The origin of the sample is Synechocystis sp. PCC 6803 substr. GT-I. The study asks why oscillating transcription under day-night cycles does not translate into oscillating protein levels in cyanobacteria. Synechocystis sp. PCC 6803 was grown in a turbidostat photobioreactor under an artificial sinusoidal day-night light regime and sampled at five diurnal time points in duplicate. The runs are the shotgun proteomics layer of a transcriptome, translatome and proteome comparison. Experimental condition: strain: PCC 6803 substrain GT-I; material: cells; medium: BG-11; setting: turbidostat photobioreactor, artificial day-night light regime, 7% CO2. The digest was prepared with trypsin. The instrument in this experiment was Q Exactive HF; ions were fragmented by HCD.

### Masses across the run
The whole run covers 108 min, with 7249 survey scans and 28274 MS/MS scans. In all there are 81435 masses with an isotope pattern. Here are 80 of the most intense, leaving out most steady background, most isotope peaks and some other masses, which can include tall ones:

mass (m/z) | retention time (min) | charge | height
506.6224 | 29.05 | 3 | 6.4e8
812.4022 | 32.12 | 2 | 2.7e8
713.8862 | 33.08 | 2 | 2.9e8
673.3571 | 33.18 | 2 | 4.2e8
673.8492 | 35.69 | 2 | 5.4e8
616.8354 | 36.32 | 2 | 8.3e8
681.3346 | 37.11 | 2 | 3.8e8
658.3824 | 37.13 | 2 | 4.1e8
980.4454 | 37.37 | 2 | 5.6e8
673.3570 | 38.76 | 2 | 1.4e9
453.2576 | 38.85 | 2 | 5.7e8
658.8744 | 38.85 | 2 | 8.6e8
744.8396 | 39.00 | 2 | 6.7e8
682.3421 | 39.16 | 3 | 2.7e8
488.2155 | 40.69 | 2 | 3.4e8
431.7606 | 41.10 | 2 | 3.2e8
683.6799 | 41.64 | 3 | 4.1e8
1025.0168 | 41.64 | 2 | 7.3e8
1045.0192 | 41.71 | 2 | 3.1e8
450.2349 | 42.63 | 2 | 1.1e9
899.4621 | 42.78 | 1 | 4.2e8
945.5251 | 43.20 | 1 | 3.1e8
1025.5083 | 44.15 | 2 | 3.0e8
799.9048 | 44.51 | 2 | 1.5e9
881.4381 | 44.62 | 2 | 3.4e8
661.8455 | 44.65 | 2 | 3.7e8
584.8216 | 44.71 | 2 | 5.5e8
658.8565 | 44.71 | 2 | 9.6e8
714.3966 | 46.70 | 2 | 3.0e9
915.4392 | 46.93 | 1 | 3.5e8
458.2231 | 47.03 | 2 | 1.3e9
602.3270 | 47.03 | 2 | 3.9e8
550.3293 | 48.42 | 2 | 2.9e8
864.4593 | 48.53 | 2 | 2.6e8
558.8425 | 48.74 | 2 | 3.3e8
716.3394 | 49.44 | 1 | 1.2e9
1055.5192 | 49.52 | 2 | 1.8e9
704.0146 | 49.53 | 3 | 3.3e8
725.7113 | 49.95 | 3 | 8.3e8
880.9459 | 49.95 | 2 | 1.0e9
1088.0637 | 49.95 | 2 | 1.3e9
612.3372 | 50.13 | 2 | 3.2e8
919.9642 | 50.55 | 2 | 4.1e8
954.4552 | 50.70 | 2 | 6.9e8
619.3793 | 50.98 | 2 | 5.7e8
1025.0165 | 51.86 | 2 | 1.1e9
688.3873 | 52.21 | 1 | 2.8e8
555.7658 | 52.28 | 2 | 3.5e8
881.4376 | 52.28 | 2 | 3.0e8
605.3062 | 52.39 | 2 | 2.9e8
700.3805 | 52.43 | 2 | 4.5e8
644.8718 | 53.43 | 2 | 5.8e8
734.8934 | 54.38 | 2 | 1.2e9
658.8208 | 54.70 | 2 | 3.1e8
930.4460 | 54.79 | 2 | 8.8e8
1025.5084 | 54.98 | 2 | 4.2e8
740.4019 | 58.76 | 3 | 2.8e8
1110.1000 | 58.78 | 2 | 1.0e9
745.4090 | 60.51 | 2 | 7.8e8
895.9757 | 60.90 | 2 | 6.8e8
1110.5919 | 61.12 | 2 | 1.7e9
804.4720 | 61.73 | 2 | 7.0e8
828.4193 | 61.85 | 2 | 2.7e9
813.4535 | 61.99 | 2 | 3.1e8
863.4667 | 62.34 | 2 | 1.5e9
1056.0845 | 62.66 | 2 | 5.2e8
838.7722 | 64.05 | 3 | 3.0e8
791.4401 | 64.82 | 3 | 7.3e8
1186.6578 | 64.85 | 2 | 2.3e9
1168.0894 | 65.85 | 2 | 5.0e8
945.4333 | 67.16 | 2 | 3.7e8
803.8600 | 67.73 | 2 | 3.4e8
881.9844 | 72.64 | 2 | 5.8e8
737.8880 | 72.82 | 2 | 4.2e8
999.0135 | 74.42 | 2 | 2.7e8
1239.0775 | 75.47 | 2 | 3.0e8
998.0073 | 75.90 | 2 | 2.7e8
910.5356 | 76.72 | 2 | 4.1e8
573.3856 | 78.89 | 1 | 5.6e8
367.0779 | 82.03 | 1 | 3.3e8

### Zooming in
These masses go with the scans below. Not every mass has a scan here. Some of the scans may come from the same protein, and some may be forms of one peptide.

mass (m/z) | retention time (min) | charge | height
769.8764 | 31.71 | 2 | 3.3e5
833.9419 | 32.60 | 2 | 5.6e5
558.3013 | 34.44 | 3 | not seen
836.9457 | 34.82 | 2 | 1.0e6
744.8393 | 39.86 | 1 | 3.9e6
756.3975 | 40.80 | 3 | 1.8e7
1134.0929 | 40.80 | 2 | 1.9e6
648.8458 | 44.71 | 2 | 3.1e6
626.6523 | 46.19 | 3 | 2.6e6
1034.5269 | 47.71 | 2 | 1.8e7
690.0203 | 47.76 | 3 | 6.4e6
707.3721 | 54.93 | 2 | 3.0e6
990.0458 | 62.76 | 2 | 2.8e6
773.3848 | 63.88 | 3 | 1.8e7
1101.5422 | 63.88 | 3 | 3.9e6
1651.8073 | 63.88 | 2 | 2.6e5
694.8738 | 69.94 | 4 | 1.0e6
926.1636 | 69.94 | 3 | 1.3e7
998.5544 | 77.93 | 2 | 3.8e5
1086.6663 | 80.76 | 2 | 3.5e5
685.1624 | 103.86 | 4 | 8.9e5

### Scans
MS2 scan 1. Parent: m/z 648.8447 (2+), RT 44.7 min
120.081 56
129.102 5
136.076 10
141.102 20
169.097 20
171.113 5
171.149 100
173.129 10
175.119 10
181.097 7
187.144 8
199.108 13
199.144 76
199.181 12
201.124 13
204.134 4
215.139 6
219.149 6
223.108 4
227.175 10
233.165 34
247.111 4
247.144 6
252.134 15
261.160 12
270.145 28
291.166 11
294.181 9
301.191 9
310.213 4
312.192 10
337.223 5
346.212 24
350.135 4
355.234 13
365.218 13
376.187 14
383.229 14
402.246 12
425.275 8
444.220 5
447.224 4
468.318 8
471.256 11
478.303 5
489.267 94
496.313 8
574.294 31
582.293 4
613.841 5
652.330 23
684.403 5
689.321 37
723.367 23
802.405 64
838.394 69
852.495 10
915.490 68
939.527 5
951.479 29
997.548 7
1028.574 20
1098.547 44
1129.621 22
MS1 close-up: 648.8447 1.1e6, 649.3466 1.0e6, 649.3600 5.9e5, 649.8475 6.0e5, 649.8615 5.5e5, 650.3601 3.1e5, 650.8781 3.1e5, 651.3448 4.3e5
Suggested sequence: VVFLDAYPTSGK
Estimated probability: 99%
Peak labels:
120.081 → imm(F)
129.102 → y1-H2O
136.076 → imm(Y)
171.113 → PT-CO internal
171.149 → a2
181.097 → PT-H2O internal
199.108 → PT internal
199.144 → b2
204.134 → y2
219.149 → VF-CO internal
233.165 → FL-CO internal
247.144 → VF internal
261.160 → FL internal
291.166 → y3
346.212 → b3
350.135 → DAY internal
376.187 → FLD internal
447.224 → FLDA internal
471.256 → y5-H2O
489.267 → y5
652.330 → y6
723.367 → y7
838.394 → y8
951.479 → y9
1098.547 → y10

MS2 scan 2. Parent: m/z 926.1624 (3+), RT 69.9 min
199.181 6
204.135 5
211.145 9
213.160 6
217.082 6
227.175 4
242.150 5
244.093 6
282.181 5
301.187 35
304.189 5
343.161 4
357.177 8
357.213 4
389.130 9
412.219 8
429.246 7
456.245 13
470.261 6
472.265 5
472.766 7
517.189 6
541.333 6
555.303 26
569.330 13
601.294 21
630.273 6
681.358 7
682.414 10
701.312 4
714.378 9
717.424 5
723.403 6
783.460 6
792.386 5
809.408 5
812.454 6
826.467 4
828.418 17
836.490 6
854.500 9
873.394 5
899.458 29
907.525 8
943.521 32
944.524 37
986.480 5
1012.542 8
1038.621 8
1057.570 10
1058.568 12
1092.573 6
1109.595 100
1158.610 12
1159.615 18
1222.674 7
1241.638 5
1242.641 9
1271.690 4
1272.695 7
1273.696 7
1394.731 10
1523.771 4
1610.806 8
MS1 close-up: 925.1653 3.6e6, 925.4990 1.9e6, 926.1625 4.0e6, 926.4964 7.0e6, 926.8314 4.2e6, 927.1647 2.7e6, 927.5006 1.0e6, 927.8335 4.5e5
Suggested sequence: LVDQILTAALQSEGDLPIANLGDQPGK
Estimated probability: 99%
Peak labels:
204.135 → y2
211.145 → LP internal
213.160 → b2
217.082 → SE internal
242.150 → QI internal
244.093 → DQ internal
282.181 → PIA internal
301.187 → y3
343.161 → VDQ internal
357.177 → DQI internal
357.213 → LTAA internal
389.130 → SEGD internal
412.219 → y4-NH3
429.246 → y4
456.245 → b4
470.261 → DQIL internal
541.333 → a5
555.303 → y11++
569.330 → b5
601.294 → y6
682.414 → b6
714.378 → y7
783.460 → b7
828.418 → y8
836.490 → b8-H2O
854.500 → b8
899.458 → y9
907.525 → b9-H2O
1012.542 → y10
1038.621 → b10
1092.573 → y11-NH3
1109.595 → y11
1222.674 → y12
1394.731 → y14
1523.771 → y15
1610.806 → y16
Probably co-isolated: ILDNSATQLGLDFLITNPETLQTVR, charge 3, m/z 924.83; its peaks: b2 227.175, y6 717.424, y8 943.521, y9 1057.570, y10 1158.610, b12 1241.638, y11 1271.690

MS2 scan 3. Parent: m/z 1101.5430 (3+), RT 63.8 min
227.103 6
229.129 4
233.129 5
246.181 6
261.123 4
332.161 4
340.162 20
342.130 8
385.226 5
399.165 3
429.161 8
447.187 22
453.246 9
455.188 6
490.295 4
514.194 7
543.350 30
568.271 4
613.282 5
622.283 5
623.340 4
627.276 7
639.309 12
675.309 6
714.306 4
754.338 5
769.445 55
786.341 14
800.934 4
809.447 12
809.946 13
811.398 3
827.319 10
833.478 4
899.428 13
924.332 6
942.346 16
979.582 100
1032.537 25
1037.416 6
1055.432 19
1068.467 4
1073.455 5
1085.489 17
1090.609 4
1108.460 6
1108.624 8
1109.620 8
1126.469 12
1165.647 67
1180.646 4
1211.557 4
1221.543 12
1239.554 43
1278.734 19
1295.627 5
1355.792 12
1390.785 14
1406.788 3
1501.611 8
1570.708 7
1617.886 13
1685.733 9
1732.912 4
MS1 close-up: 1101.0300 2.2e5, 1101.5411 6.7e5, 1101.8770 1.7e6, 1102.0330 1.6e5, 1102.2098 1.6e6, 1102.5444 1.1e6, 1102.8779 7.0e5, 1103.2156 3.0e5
Suggested sequence: LAPEDSPWDDIPYADPNQLGEPLPEPTVVK
Estimated probability: 90%
Peak labels:
227.103 → PE internal
233.129 → PY-CO internal
246.181 → y2
261.123 → PY internal
332.161 → PYA internal
340.162 → PNQ internal
342.130 → PED internal
385.226 → y7++
399.165 → PWD internal
429.161 → PEDS internal
447.187 → PYAD internal
453.246 → PNQL internal
455.188 → DPNQ internal
490.295 → y9++
514.194 → PWDD internal
543.350 → y5
613.282 → b6
623.340 → PEPTVV internal
627.276 → PWDDI internal
639.309 → PNQLGE internal
769.445 → y7
800.934 → y15-NH3++
809.447 → y15++
809.946 → y15++ M+1
979.582 → y9
1032.537 → y19++
1090.609 → y10-H2O
1108.460 → b10-H2O
1108.624 → y10
1109.620 → y10 M+1
1126.469 → b10
1165.647 → y11
1211.557 → a11
1221.543 → b11-H2O
1239.554 → b11
1278.734 → y12
1406.788 → y13
1570.708 → b14
1617.886 → y15
1685.733 → b15
1732.912 → y16

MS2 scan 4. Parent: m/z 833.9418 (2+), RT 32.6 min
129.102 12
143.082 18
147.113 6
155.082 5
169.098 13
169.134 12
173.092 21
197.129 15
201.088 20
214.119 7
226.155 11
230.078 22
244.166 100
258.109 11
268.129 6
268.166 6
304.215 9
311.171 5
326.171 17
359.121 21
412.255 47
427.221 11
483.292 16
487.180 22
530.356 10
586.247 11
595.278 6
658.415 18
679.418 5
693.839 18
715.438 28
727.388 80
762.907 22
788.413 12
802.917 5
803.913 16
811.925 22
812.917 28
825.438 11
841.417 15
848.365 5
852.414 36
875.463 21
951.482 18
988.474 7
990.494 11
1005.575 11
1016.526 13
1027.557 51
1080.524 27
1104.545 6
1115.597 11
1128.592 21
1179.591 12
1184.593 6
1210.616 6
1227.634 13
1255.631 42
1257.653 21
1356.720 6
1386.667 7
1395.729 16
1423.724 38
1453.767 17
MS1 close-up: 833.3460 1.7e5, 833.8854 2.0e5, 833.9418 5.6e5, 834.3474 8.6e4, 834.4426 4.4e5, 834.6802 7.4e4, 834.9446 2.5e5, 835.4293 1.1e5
Suggested sequence: AAAPVETPASAPVAPAPK with a sodium ion in place of a proton (+21.982 Da); the site is not settled
Estimated probability: 90%
Peak labels:
129.102 → y1-H2O
143.082 → b2
147.113 → y1
169.098 → AP internal
169.134 → PV-CO internal
197.129 → PV internal
214.119 → b3
226.155 → y2-H2O
244.166 → y2
268.166 → APV internal
311.171 → b4
412.255 → y4
483.292 → y5
679.418 → y7
727.388 → y15++
762.907 → y16++
825.438 → precursor-NH3++
988.474 → b11
1005.575 → y11
1184.593 → b13
1227.634 → a14
1255.631 → b14
1257.653 → y13
1356.720 → y14
1395.729 → a16
1423.724 → b16
1453.767 → y15

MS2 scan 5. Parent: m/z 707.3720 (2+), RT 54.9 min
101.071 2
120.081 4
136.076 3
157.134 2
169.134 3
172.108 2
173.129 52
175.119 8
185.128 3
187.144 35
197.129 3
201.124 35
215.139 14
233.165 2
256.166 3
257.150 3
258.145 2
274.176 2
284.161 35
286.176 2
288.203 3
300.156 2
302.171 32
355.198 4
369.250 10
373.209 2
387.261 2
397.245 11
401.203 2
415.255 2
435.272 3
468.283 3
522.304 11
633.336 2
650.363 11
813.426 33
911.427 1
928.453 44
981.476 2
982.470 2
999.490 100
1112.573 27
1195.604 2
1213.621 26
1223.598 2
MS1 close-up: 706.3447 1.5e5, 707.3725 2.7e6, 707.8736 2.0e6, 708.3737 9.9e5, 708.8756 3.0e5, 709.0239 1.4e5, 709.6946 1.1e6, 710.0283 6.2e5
Suggested sequence: SLTIADYQSFLR
Estimated probability: 99%
Peak labels:
101.071 → imm(Q)
120.081 → imm(F)
136.076 → imm(Y)
157.134 → IA-CO internal
173.129 → a2
175.119 → y1
185.128 → IA internal
187.144 → LT-CO internal
197.129 → LT-H2O internal
201.124 → b2
215.139 → LT internal
274.176 → a3
284.161 → b3-H2O
286.176 → TIA internal
288.203 → y2
300.156 → IAD internal
302.171 → b3
387.261 → a4
397.245 → b4-H2O
401.203 → TIAD internal
415.255 → b4
435.272 → y3
468.283 → b5-H2O
522.304 → y4
633.336 → y5-NH3
650.363 → y5
813.426 → y6
911.427 → y7-NH3
928.453 → y7
981.476 → y8-H2O
982.470 → y8-NH3
999.490 → y8
1112.573 → y9
1195.604 → y10-H2O
1213.621 → y10

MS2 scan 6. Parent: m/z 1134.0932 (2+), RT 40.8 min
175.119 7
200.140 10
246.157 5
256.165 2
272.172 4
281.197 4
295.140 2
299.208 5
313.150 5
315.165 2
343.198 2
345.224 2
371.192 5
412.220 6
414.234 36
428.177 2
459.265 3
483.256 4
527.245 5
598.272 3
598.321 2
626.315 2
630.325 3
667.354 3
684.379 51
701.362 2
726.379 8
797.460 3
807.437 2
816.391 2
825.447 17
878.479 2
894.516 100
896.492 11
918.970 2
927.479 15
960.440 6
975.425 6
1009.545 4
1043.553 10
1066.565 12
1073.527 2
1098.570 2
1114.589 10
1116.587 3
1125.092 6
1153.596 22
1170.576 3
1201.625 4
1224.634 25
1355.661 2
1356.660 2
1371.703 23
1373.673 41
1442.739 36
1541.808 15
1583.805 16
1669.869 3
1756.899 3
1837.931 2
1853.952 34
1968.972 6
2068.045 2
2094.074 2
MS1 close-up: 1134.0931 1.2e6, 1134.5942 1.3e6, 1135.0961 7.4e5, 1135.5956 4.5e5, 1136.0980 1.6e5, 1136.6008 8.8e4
Suggested sequence: AKVDPSQVAFASGDPIPQNVAR
Estimated probability: 99%
Peak labels:
175.119 → y1
200.140 → b2
246.157 → y2
281.197 → b3-H2O
295.140 → PSQ-H2O internal
299.208 → b3
313.150 → PSQ internal
315.165 → SQV internal
343.198 → KVD internal
345.224 → y3
412.220 → PSQV internal
414.234 → b4
428.177 → DPSQ internal
459.265 → y4
483.256 → PSQVA internal
598.321 → b6
630.325 → PSQVAF internal
667.354 → y6-NH3
684.379 → y6
726.379 → b7
797.460 → y7
807.437 → b8-H2O
825.447 → b8
878.479 → b9-H2O
894.516 → y8
896.492 → b9
918.970 → y18-NH3++
927.479 → y18++
1009.545 → y9
1043.553 → b10
1066.565 → y10
1098.570 → y21++
1114.589 → b11
1125.092 → precursor-H2O++
1153.596 → y11
1201.625 → b12
1224.634 → y12
1355.661 → b14-H2O
1356.660 → b14-H2O M+1
1371.703 → y13
1373.673 → b14
1442.739 → y14
1541.808 → y15
1583.805 → b16
1669.869 → y16
1756.899 → y17
1853.952 → y18
1968.972 → y19
2068.045 → y20

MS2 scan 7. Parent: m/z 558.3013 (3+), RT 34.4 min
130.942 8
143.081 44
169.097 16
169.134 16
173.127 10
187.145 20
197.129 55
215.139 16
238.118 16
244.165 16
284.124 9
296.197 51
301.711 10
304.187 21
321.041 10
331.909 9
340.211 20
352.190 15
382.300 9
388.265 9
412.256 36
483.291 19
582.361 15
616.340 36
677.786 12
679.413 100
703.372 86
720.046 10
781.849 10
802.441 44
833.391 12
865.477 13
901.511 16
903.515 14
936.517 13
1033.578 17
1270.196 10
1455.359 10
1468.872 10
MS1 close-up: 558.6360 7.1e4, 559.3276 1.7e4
Against scan 4, this peptide measures about 6.01 Da heavier. Shared peaks include scan 4's b2, y2, y4, y5 and y7.
Suggested sequence: AAAPVETPAS[Formyl]APVAPAPK
Estimated probability: 85%
Lower-ranked matches: other - 15%
Peak labels:
143.081 → b2
244.165 → y2
284.124 → PAS[Formyl] internal
340.211 → y7++
412.256 → y4
483.291 → y5
582.361 → y6
679.413 → y7
865.477 → y9
936.517 → y10

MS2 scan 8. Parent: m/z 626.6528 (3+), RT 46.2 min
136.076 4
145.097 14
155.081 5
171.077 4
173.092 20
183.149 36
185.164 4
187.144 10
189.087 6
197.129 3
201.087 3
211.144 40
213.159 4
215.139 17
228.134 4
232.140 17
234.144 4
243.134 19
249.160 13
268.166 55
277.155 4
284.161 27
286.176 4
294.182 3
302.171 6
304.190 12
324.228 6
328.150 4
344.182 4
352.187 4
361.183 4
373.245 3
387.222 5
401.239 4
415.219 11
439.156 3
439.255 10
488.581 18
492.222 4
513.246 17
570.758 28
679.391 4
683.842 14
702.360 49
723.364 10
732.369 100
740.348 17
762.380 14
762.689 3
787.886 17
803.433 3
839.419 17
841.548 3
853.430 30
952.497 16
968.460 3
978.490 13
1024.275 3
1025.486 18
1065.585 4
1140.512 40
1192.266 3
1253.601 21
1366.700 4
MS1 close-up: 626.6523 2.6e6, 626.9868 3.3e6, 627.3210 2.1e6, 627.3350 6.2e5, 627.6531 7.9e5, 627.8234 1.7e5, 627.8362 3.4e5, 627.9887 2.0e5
Suggested sequence: ATLEPLLN[Deamidated]GEHPLMEGR
Estimated probability: 99%
Peak labels:
145.097 → a2
155.081 → b2-H2O
173.092 → b2
183.149 → PL-CO internal
187.144 → TL-CO internal
197.129 → TL-H2O internal
211.144 → PL internal
215.139 → TL internal
232.140 → y2
243.134 → LE internal
268.166 → b3-H2O
286.176 → b3
324.228 → PLL internal
344.182 → TLE internal
361.183 → y3
387.222 → a4
415.219 → b4
439.156 → N[Deamidated]GEH internal
439.255 → PLLN[Deamidated] internal
492.222 → y4
513.246 → y9++
570.758 → y10++
683.842 → y12++
702.360 → y6
723.364 → y13-H2O++
732.369 → y13++
787.886 → y14-H2O++
839.419 → y7
853.430 → y15++
968.460 → y8
1025.486 → y9
1140.512 → y10
1253.601 → y11

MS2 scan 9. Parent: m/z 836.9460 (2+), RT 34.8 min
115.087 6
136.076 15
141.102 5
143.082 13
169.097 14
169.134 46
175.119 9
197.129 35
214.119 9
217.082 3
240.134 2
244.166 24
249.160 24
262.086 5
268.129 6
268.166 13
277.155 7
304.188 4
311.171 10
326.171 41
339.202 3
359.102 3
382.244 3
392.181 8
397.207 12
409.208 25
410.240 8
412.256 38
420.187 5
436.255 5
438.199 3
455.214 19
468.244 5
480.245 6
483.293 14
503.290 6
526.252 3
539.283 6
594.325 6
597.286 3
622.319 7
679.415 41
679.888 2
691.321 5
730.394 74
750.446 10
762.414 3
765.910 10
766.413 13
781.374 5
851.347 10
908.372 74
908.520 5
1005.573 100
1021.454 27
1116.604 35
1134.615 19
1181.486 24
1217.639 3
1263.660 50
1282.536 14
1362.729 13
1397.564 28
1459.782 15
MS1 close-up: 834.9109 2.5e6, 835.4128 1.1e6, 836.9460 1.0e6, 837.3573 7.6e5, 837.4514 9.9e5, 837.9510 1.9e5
The same neutral mass as scan 7, in a different charge state and at about the same time. A modification may sit on another residue here, which would move the fragments between the two sites. Shared peaks include scan 7's b2, y2, y4, y5 and y7.
Suggested sequence: AAAPVET[Formyl]PASAPVAPAPK
Estimated probability: 90%
Peak labels:
115.087 → a2
141.102 → AP-CO internal
143.082 → b2
169.097 → AP internal
169.134 → PV-CO internal
197.129 → PV internal
214.119 → b3
240.134 → AAP internal
244.166 → y2
268.166 → APV internal
311.171 → b4
326.171 → PVE internal
339.202 → AAPV internal
382.244 → a5
397.207 → APVE internal
410.240 → b5
412.256 → y4
436.255 → PVAPA internal
455.214 → PVET[Formyl] internal
483.293 → y5
503.290 → y11++
539.283 → b6
679.415 → y7
730.394 → y15++
750.446 → y8
765.910 → y16++
766.413 → y16++ M+1
908.520 → y10
1005.573 → y11
1116.604 → y12-H2O
1134.615 → y12
1263.660 → y13
1362.729 → y14
1459.782 → y15

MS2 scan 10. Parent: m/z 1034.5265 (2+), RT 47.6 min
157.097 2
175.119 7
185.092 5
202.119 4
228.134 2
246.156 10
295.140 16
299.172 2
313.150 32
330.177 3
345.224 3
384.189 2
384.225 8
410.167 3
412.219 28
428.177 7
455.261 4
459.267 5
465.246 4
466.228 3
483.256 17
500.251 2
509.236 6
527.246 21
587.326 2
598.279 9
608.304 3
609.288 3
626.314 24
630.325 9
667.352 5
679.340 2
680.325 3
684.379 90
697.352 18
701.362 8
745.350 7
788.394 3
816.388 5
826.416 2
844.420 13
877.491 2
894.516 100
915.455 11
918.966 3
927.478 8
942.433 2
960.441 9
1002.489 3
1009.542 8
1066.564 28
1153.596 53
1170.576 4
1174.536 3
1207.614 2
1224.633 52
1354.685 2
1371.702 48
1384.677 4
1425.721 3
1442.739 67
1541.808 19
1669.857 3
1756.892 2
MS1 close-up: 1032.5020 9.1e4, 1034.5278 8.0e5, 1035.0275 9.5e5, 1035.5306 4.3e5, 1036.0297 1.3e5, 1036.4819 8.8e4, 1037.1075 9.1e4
Compared with scan 6, this peptide measures about 199.13 Da lighter. Shared peaks include scan 6's y11, y12, y13, y14, y15, y16, y17 and y18++. Shifted by that mass: scan 6's b7 to 527.246 (b5 here), b8 to 626.314 (b6 here), b9 to 697.352 (b7 here), b10 to 844.420 (b8 here), b11 to 915.455 (b9 here).
Suggested sequence: VDPSQVAFASGDPIPQNVAR
Estimated probability: 99%
Peak labels:
157.097 → PS-CO internal
175.119 → y1
185.092 → PS internal
228.134 → QV internal
246.156 → y2
295.140 → PSQ-H2O internal
299.172 → QVA internal
313.150 → PSQ internal
345.224 → y3
412.219 → PSQV internal
428.177 → DPSQ internal
459.267 → y4
483.256 → PSQVA internal
509.236 → b5-H2O
527.246 → b5
587.326 → y5
608.304 → b6-H2O
609.288 → b6-NH3
626.314 → b6
630.325 → PSQVAF internal
667.352 → y6-NH3
679.340 → b7-H2O
680.325 → b7-NH3
684.379 → y6
697.352 → b7
826.416 → b8-H2O
844.420 → b8
877.491 → y8-NH3
894.516 → y8
915.455 → b9
918.966 → y18-NH3++
927.478 → y18++
1002.489 → b10
1009.542 → y9
1066.564 → y10
1153.596 → y11
1174.536 → b12
1207.614 → y12-NH3
1224.633 → y12
1354.685 → y13-NH3
1371.702 → y13
1384.677 → b14
1425.721 → y14-NH3
1442.739 → y14
1541.808 → y15
1669.857 → y16
1756.892 → y17

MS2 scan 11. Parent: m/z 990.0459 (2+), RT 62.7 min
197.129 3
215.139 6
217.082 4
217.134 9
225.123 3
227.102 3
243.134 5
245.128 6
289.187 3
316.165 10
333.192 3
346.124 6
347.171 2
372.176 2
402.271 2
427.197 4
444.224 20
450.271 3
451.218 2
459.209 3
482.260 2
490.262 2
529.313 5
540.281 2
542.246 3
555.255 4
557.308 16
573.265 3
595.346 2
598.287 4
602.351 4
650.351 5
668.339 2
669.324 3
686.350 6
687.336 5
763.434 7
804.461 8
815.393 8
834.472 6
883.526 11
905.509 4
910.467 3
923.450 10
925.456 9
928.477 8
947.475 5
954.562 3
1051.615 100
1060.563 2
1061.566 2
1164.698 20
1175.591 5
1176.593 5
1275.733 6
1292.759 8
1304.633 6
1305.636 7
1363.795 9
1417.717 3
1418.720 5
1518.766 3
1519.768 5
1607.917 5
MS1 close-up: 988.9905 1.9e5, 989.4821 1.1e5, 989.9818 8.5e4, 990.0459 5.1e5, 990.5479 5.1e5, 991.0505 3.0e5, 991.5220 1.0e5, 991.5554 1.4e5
Suggested sequence: EIEPFAQLPAPAIAEIAAK
Estimated probability: 99%
Peak labels:
215.139 → a2
217.134 → PF-CO internal
225.123 → b2-H2O
227.102 → EP internal
243.134 → b2
245.128 → PF internal
289.187 → y3
316.165 → PFA internal
347.171 → FAQ internal
372.176 → b3
402.271 → y4
444.224 → PFAQ internal
450.271 → PAPAI internal
451.218 → b4-H2O
482.260 → PAIAE internal
557.308 → PFAQL internal
595.346 → PAIAEI internal
598.287 → b5-H2O
602.351 → y6
669.324 → b6-H2O
687.336 → b6
804.461 → y16++
815.393 → b7
883.526 → y9
910.467 → b8-H2O
928.477 → b8
954.562 → y10
1051.615 → y11
1164.698 → y12
1176.593 → b11-NH3
1275.733 → y13-NH3
1292.759 → y13
1363.795 → y14
1607.917 → y16

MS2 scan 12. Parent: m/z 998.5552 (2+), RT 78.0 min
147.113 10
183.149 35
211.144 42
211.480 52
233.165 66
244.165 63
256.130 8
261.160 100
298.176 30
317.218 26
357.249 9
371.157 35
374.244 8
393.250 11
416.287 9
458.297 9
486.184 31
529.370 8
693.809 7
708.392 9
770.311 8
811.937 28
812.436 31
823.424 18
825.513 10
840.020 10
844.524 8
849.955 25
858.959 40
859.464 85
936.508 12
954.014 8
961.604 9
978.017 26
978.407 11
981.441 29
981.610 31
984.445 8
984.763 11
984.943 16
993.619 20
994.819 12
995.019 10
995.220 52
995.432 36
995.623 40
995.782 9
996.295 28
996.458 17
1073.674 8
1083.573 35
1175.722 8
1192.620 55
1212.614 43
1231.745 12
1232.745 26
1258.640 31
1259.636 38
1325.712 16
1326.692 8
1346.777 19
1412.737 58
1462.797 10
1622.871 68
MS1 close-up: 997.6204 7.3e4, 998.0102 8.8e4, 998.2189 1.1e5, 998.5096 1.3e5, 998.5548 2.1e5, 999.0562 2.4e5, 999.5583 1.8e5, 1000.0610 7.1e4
Suggested sequence: LFLPLSLEFLDSYTLPK
Estimated probability: 99%
Peak labels:
147.113 → y1
233.165 → a2
244.165 → y2
261.160 → b2
298.176 → PLS internal
357.249 → y3
374.244 → b3
458.297 → y4
708.392 → y6
811.937 → y14++
812.436 → y14++ M+1
823.424 → y7
936.508 → y8
1083.573 → y9
1212.614 → y10
1412.737 → y12
1622.871 → y14

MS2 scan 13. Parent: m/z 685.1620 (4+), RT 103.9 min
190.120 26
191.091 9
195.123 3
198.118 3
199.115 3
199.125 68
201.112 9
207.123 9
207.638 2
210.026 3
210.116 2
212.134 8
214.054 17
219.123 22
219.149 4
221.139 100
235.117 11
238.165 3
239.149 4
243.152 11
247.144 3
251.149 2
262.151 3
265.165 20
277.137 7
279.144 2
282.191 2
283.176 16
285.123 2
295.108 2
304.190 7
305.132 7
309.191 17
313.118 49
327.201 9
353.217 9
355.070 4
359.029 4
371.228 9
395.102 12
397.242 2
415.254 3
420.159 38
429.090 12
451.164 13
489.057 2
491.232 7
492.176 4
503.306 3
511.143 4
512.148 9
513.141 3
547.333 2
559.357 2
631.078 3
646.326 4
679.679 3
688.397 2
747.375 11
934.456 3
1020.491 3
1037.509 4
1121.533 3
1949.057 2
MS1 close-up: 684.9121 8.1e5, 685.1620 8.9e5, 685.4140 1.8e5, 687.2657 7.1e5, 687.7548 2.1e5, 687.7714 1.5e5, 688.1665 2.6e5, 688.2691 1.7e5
Suggested sequence: not identified

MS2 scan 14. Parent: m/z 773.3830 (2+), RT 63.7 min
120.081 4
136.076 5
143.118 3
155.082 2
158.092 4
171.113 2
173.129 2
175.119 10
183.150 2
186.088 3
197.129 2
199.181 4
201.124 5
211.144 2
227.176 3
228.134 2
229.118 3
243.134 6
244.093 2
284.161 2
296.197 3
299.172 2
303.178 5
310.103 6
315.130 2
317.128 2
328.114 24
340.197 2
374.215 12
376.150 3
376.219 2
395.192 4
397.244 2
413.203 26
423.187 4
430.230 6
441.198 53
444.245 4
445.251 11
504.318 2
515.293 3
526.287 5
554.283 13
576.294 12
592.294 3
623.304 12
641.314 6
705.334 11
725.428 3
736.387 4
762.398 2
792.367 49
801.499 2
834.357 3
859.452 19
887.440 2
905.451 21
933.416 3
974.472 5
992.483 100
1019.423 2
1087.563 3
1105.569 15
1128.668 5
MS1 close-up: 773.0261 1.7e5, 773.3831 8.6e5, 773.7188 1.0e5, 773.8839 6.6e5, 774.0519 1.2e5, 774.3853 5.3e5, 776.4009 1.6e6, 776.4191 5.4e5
Suggested sequence: [Gln->pyro-Glu]-QSELISLSEMAAQR
Estimated probability: 99%
Peak labels:
158.092 → y1-NH3
173.129 → IS-CO internal
175.119 → y1
199.181 → LI-CO internal
201.124 → IS internal
227.176 → LI internal
243.134 → EL internal
303.178 → y2
310.103 → b3-H2O
328.114 → b3
374.215 → y3
413.203 → a4
423.187 → b4-H2O
441.198 → b4
445.251 → y4
526.287 → a5
554.283 → b5
576.294 → y5
623.304 → b6-H2O
641.314 → b6
705.334 → y6
736.387 → b7-H2O
792.367 → y7
887.440 → y8-H2O
905.451 → y8
974.472 → y9-H2O
992.483 → y9
1087.563 → y10-H2O
1105.569 → y10
Probably co-isolated: NAPYDTVEEVLDIPGLSETQK, charge 3, m/z 773.38; its peaks: b2 186.088, y3 376.219, y5 592.294, y7 762.398, y8 859.452

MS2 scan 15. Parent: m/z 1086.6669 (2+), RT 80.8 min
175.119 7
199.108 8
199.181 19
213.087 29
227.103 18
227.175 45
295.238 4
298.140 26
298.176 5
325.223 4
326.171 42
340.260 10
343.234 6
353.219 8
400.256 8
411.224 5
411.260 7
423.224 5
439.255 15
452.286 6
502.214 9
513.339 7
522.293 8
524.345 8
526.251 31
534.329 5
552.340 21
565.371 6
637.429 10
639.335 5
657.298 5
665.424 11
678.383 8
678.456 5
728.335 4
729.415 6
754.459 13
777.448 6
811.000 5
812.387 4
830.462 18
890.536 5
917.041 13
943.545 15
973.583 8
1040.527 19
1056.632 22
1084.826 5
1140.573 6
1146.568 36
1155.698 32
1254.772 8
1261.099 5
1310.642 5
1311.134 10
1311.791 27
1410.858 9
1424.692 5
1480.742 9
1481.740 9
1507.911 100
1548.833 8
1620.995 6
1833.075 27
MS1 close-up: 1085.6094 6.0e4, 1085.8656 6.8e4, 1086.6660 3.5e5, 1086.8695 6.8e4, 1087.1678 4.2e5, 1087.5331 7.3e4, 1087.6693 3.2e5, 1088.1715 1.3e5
Suggested sequence: LLLPDLPVGVVLITSELGPVK
Estimated probability: 99%
Peak labels:
199.181 → a2
213.087 → PD internal
227.175 → b2
325.223 → y3-H2O
326.171 → LPD internal
340.260 → b3
343.234 → y3
353.219 → PVGV internal
400.256 → y4
423.224 → PDLP internal
439.255 → LLPD internal
452.286 → PVGVV internal
513.339 → y5
522.293 → PDLPV internal
524.345 → a5
534.329 → b5-H2O
552.340 → b5
565.371 → PVGVVL internal
637.429 → a6
665.424 → b6
729.415 → y7
754.459 → y15++
811.000 → y16++
830.462 → y8
917.041 → y18++
943.545 → y9
973.583 → y19++
1056.632 → y10
1155.698 → y11
1254.772 → y12
1311.791 → y13
1410.858 → y14
1507.911 → y15
1620.995 → y16
1833.075 → y18

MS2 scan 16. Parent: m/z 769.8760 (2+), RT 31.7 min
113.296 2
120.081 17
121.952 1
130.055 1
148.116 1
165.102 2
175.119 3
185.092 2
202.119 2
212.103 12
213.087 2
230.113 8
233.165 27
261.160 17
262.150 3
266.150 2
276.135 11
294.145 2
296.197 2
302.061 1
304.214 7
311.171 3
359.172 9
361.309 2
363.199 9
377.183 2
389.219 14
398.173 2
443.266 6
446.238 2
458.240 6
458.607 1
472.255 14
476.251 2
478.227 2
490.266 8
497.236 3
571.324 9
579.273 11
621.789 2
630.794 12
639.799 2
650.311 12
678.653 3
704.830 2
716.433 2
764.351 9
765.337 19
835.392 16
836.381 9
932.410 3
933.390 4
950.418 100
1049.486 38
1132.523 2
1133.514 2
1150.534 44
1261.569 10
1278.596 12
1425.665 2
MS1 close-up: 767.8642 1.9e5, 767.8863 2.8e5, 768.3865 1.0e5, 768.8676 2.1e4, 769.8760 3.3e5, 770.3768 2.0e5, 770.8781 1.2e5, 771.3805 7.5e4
Suggested sequence: IFQTVN[Deamidated]ANATDTSR
Estimated probability: 50%
Lower-ranked matches: IFQTVNAN[Deamidated]ATDTSR - 50%
Peak labels (first sequence):
120.081 → imm(F)
175.119 → y1
202.119 → QT-CO internal
212.103 → QT-H2O internal
230.113 → QT internal
233.165 → a2
261.160 → b2
262.150 → y2
276.135 → FQ internal
359.172 → FQT-H2O internal
363.199 → y3
377.183 → FQT internal
389.219 → b3
472.255 → b4-H2O
476.251 → FQTV internal
478.227 → y4
490.266 → b4
571.324 → b5-H2O
579.273 → y5
630.794 → y12-H2O++
639.799 → y12++
650.311 → y6
764.351 → y7
835.392 → y8
932.410 → y9-H2O
933.390 → y9-NH3
950.418 → y9
1049.486 → y10
1132.523 → y11-H2O
1133.514 → y11-NH3
1150.534 → y11
1261.569 → y12-NH3
1278.596 → y12
1425.665 → y13

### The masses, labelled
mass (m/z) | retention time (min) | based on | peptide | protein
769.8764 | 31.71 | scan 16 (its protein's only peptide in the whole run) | IFQTVN[Deamidated]ANATDTSR (site uncertain) | Slr1087 protein (P72923) (rests on one peptide)
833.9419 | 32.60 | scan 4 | AAAPVETPASAPVAPAPK with a sodium ion in place of a proton (+21.982 Da) (unlocalised) | Sll1873 protein (P74135)
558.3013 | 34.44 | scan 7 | AAAPVETPAS[Formyl]APVAPAPK | Sll1873 protein (P74135)
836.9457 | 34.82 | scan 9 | AAAPVET[Formyl]PASAPVAPAPK | Sll1873 protein (P74135)
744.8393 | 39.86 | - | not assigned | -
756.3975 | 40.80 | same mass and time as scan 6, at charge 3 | AKVDPSQVAFASGDPIPQNVAR | Sll1873 protein (P74135)
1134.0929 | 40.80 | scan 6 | AKVDPSQVAFASGDPIPQNVAR | Sll1873 protein (P74135)
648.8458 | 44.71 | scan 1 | VVFLDAYPTSGK | CRISPR type III-associated protein domain-containing protein (Q6ZEB3)
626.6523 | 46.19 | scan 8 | ATLEPLLN[Deamidated]GEHPLMEGR | hoxY
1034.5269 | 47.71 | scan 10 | VDPSQVAFASGDPIPQNVAR | Sll1873 protein (P74135)
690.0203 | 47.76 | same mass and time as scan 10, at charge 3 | VDPSQVAFASGDPIPQNVAR | Sll1873 protein (P74135)
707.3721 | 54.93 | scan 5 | SLTIADYQSFLR | hlyB
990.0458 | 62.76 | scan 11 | EIEPFAQLPAPAIAEIAAK | hlyB
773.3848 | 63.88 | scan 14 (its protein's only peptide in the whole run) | [Gln->pyro-Glu]-QSELISLSEMAAQR | Slr1472 protein (P74156) (rests on one peptide)
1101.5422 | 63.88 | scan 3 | LAPEDSPWDDIPYADPNQLGEPLPEPTVVK | hlyB
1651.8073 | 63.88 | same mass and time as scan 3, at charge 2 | LAPEDSPWDDIPYADPNQLGEPLPEPTVVK | hlyB
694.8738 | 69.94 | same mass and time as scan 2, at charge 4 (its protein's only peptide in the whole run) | LVDQILTAALQSEGDLPIANLGDQPGK | bgl (rests on one peptide)
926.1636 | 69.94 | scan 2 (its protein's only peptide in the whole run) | LVDQILTAALQSEGDLPIANLGDQPGK | bgl (rests on one peptide)
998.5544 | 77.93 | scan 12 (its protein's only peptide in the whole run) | LFLPLSLEFLDSYTLPK | Slr1087 protein (P72923) (rests on one peptide)
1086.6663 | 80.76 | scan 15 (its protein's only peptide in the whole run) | LLLPDLPVGVVLITSELGPVK | truB (rests on one peptide)
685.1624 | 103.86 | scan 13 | not assigned | -

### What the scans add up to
- Scans 3, 5 and 11: 3 peptides of HlyB family (hlyB, P74176). These scans cover residues 2-32 and 260-289 of its 1011 residues.
- Scans 4, 6, 7, 9 and 10: 3 peptides of Sll1873 protein (sll1873, P74135). These scans cover residues 61-100 of its 121 residues.
- Scans 12 and 16: 2 peptides of Slr1087 protein (slr1087, P72923). These scans cover residues 16-32 and 276-289 of its 361 residues.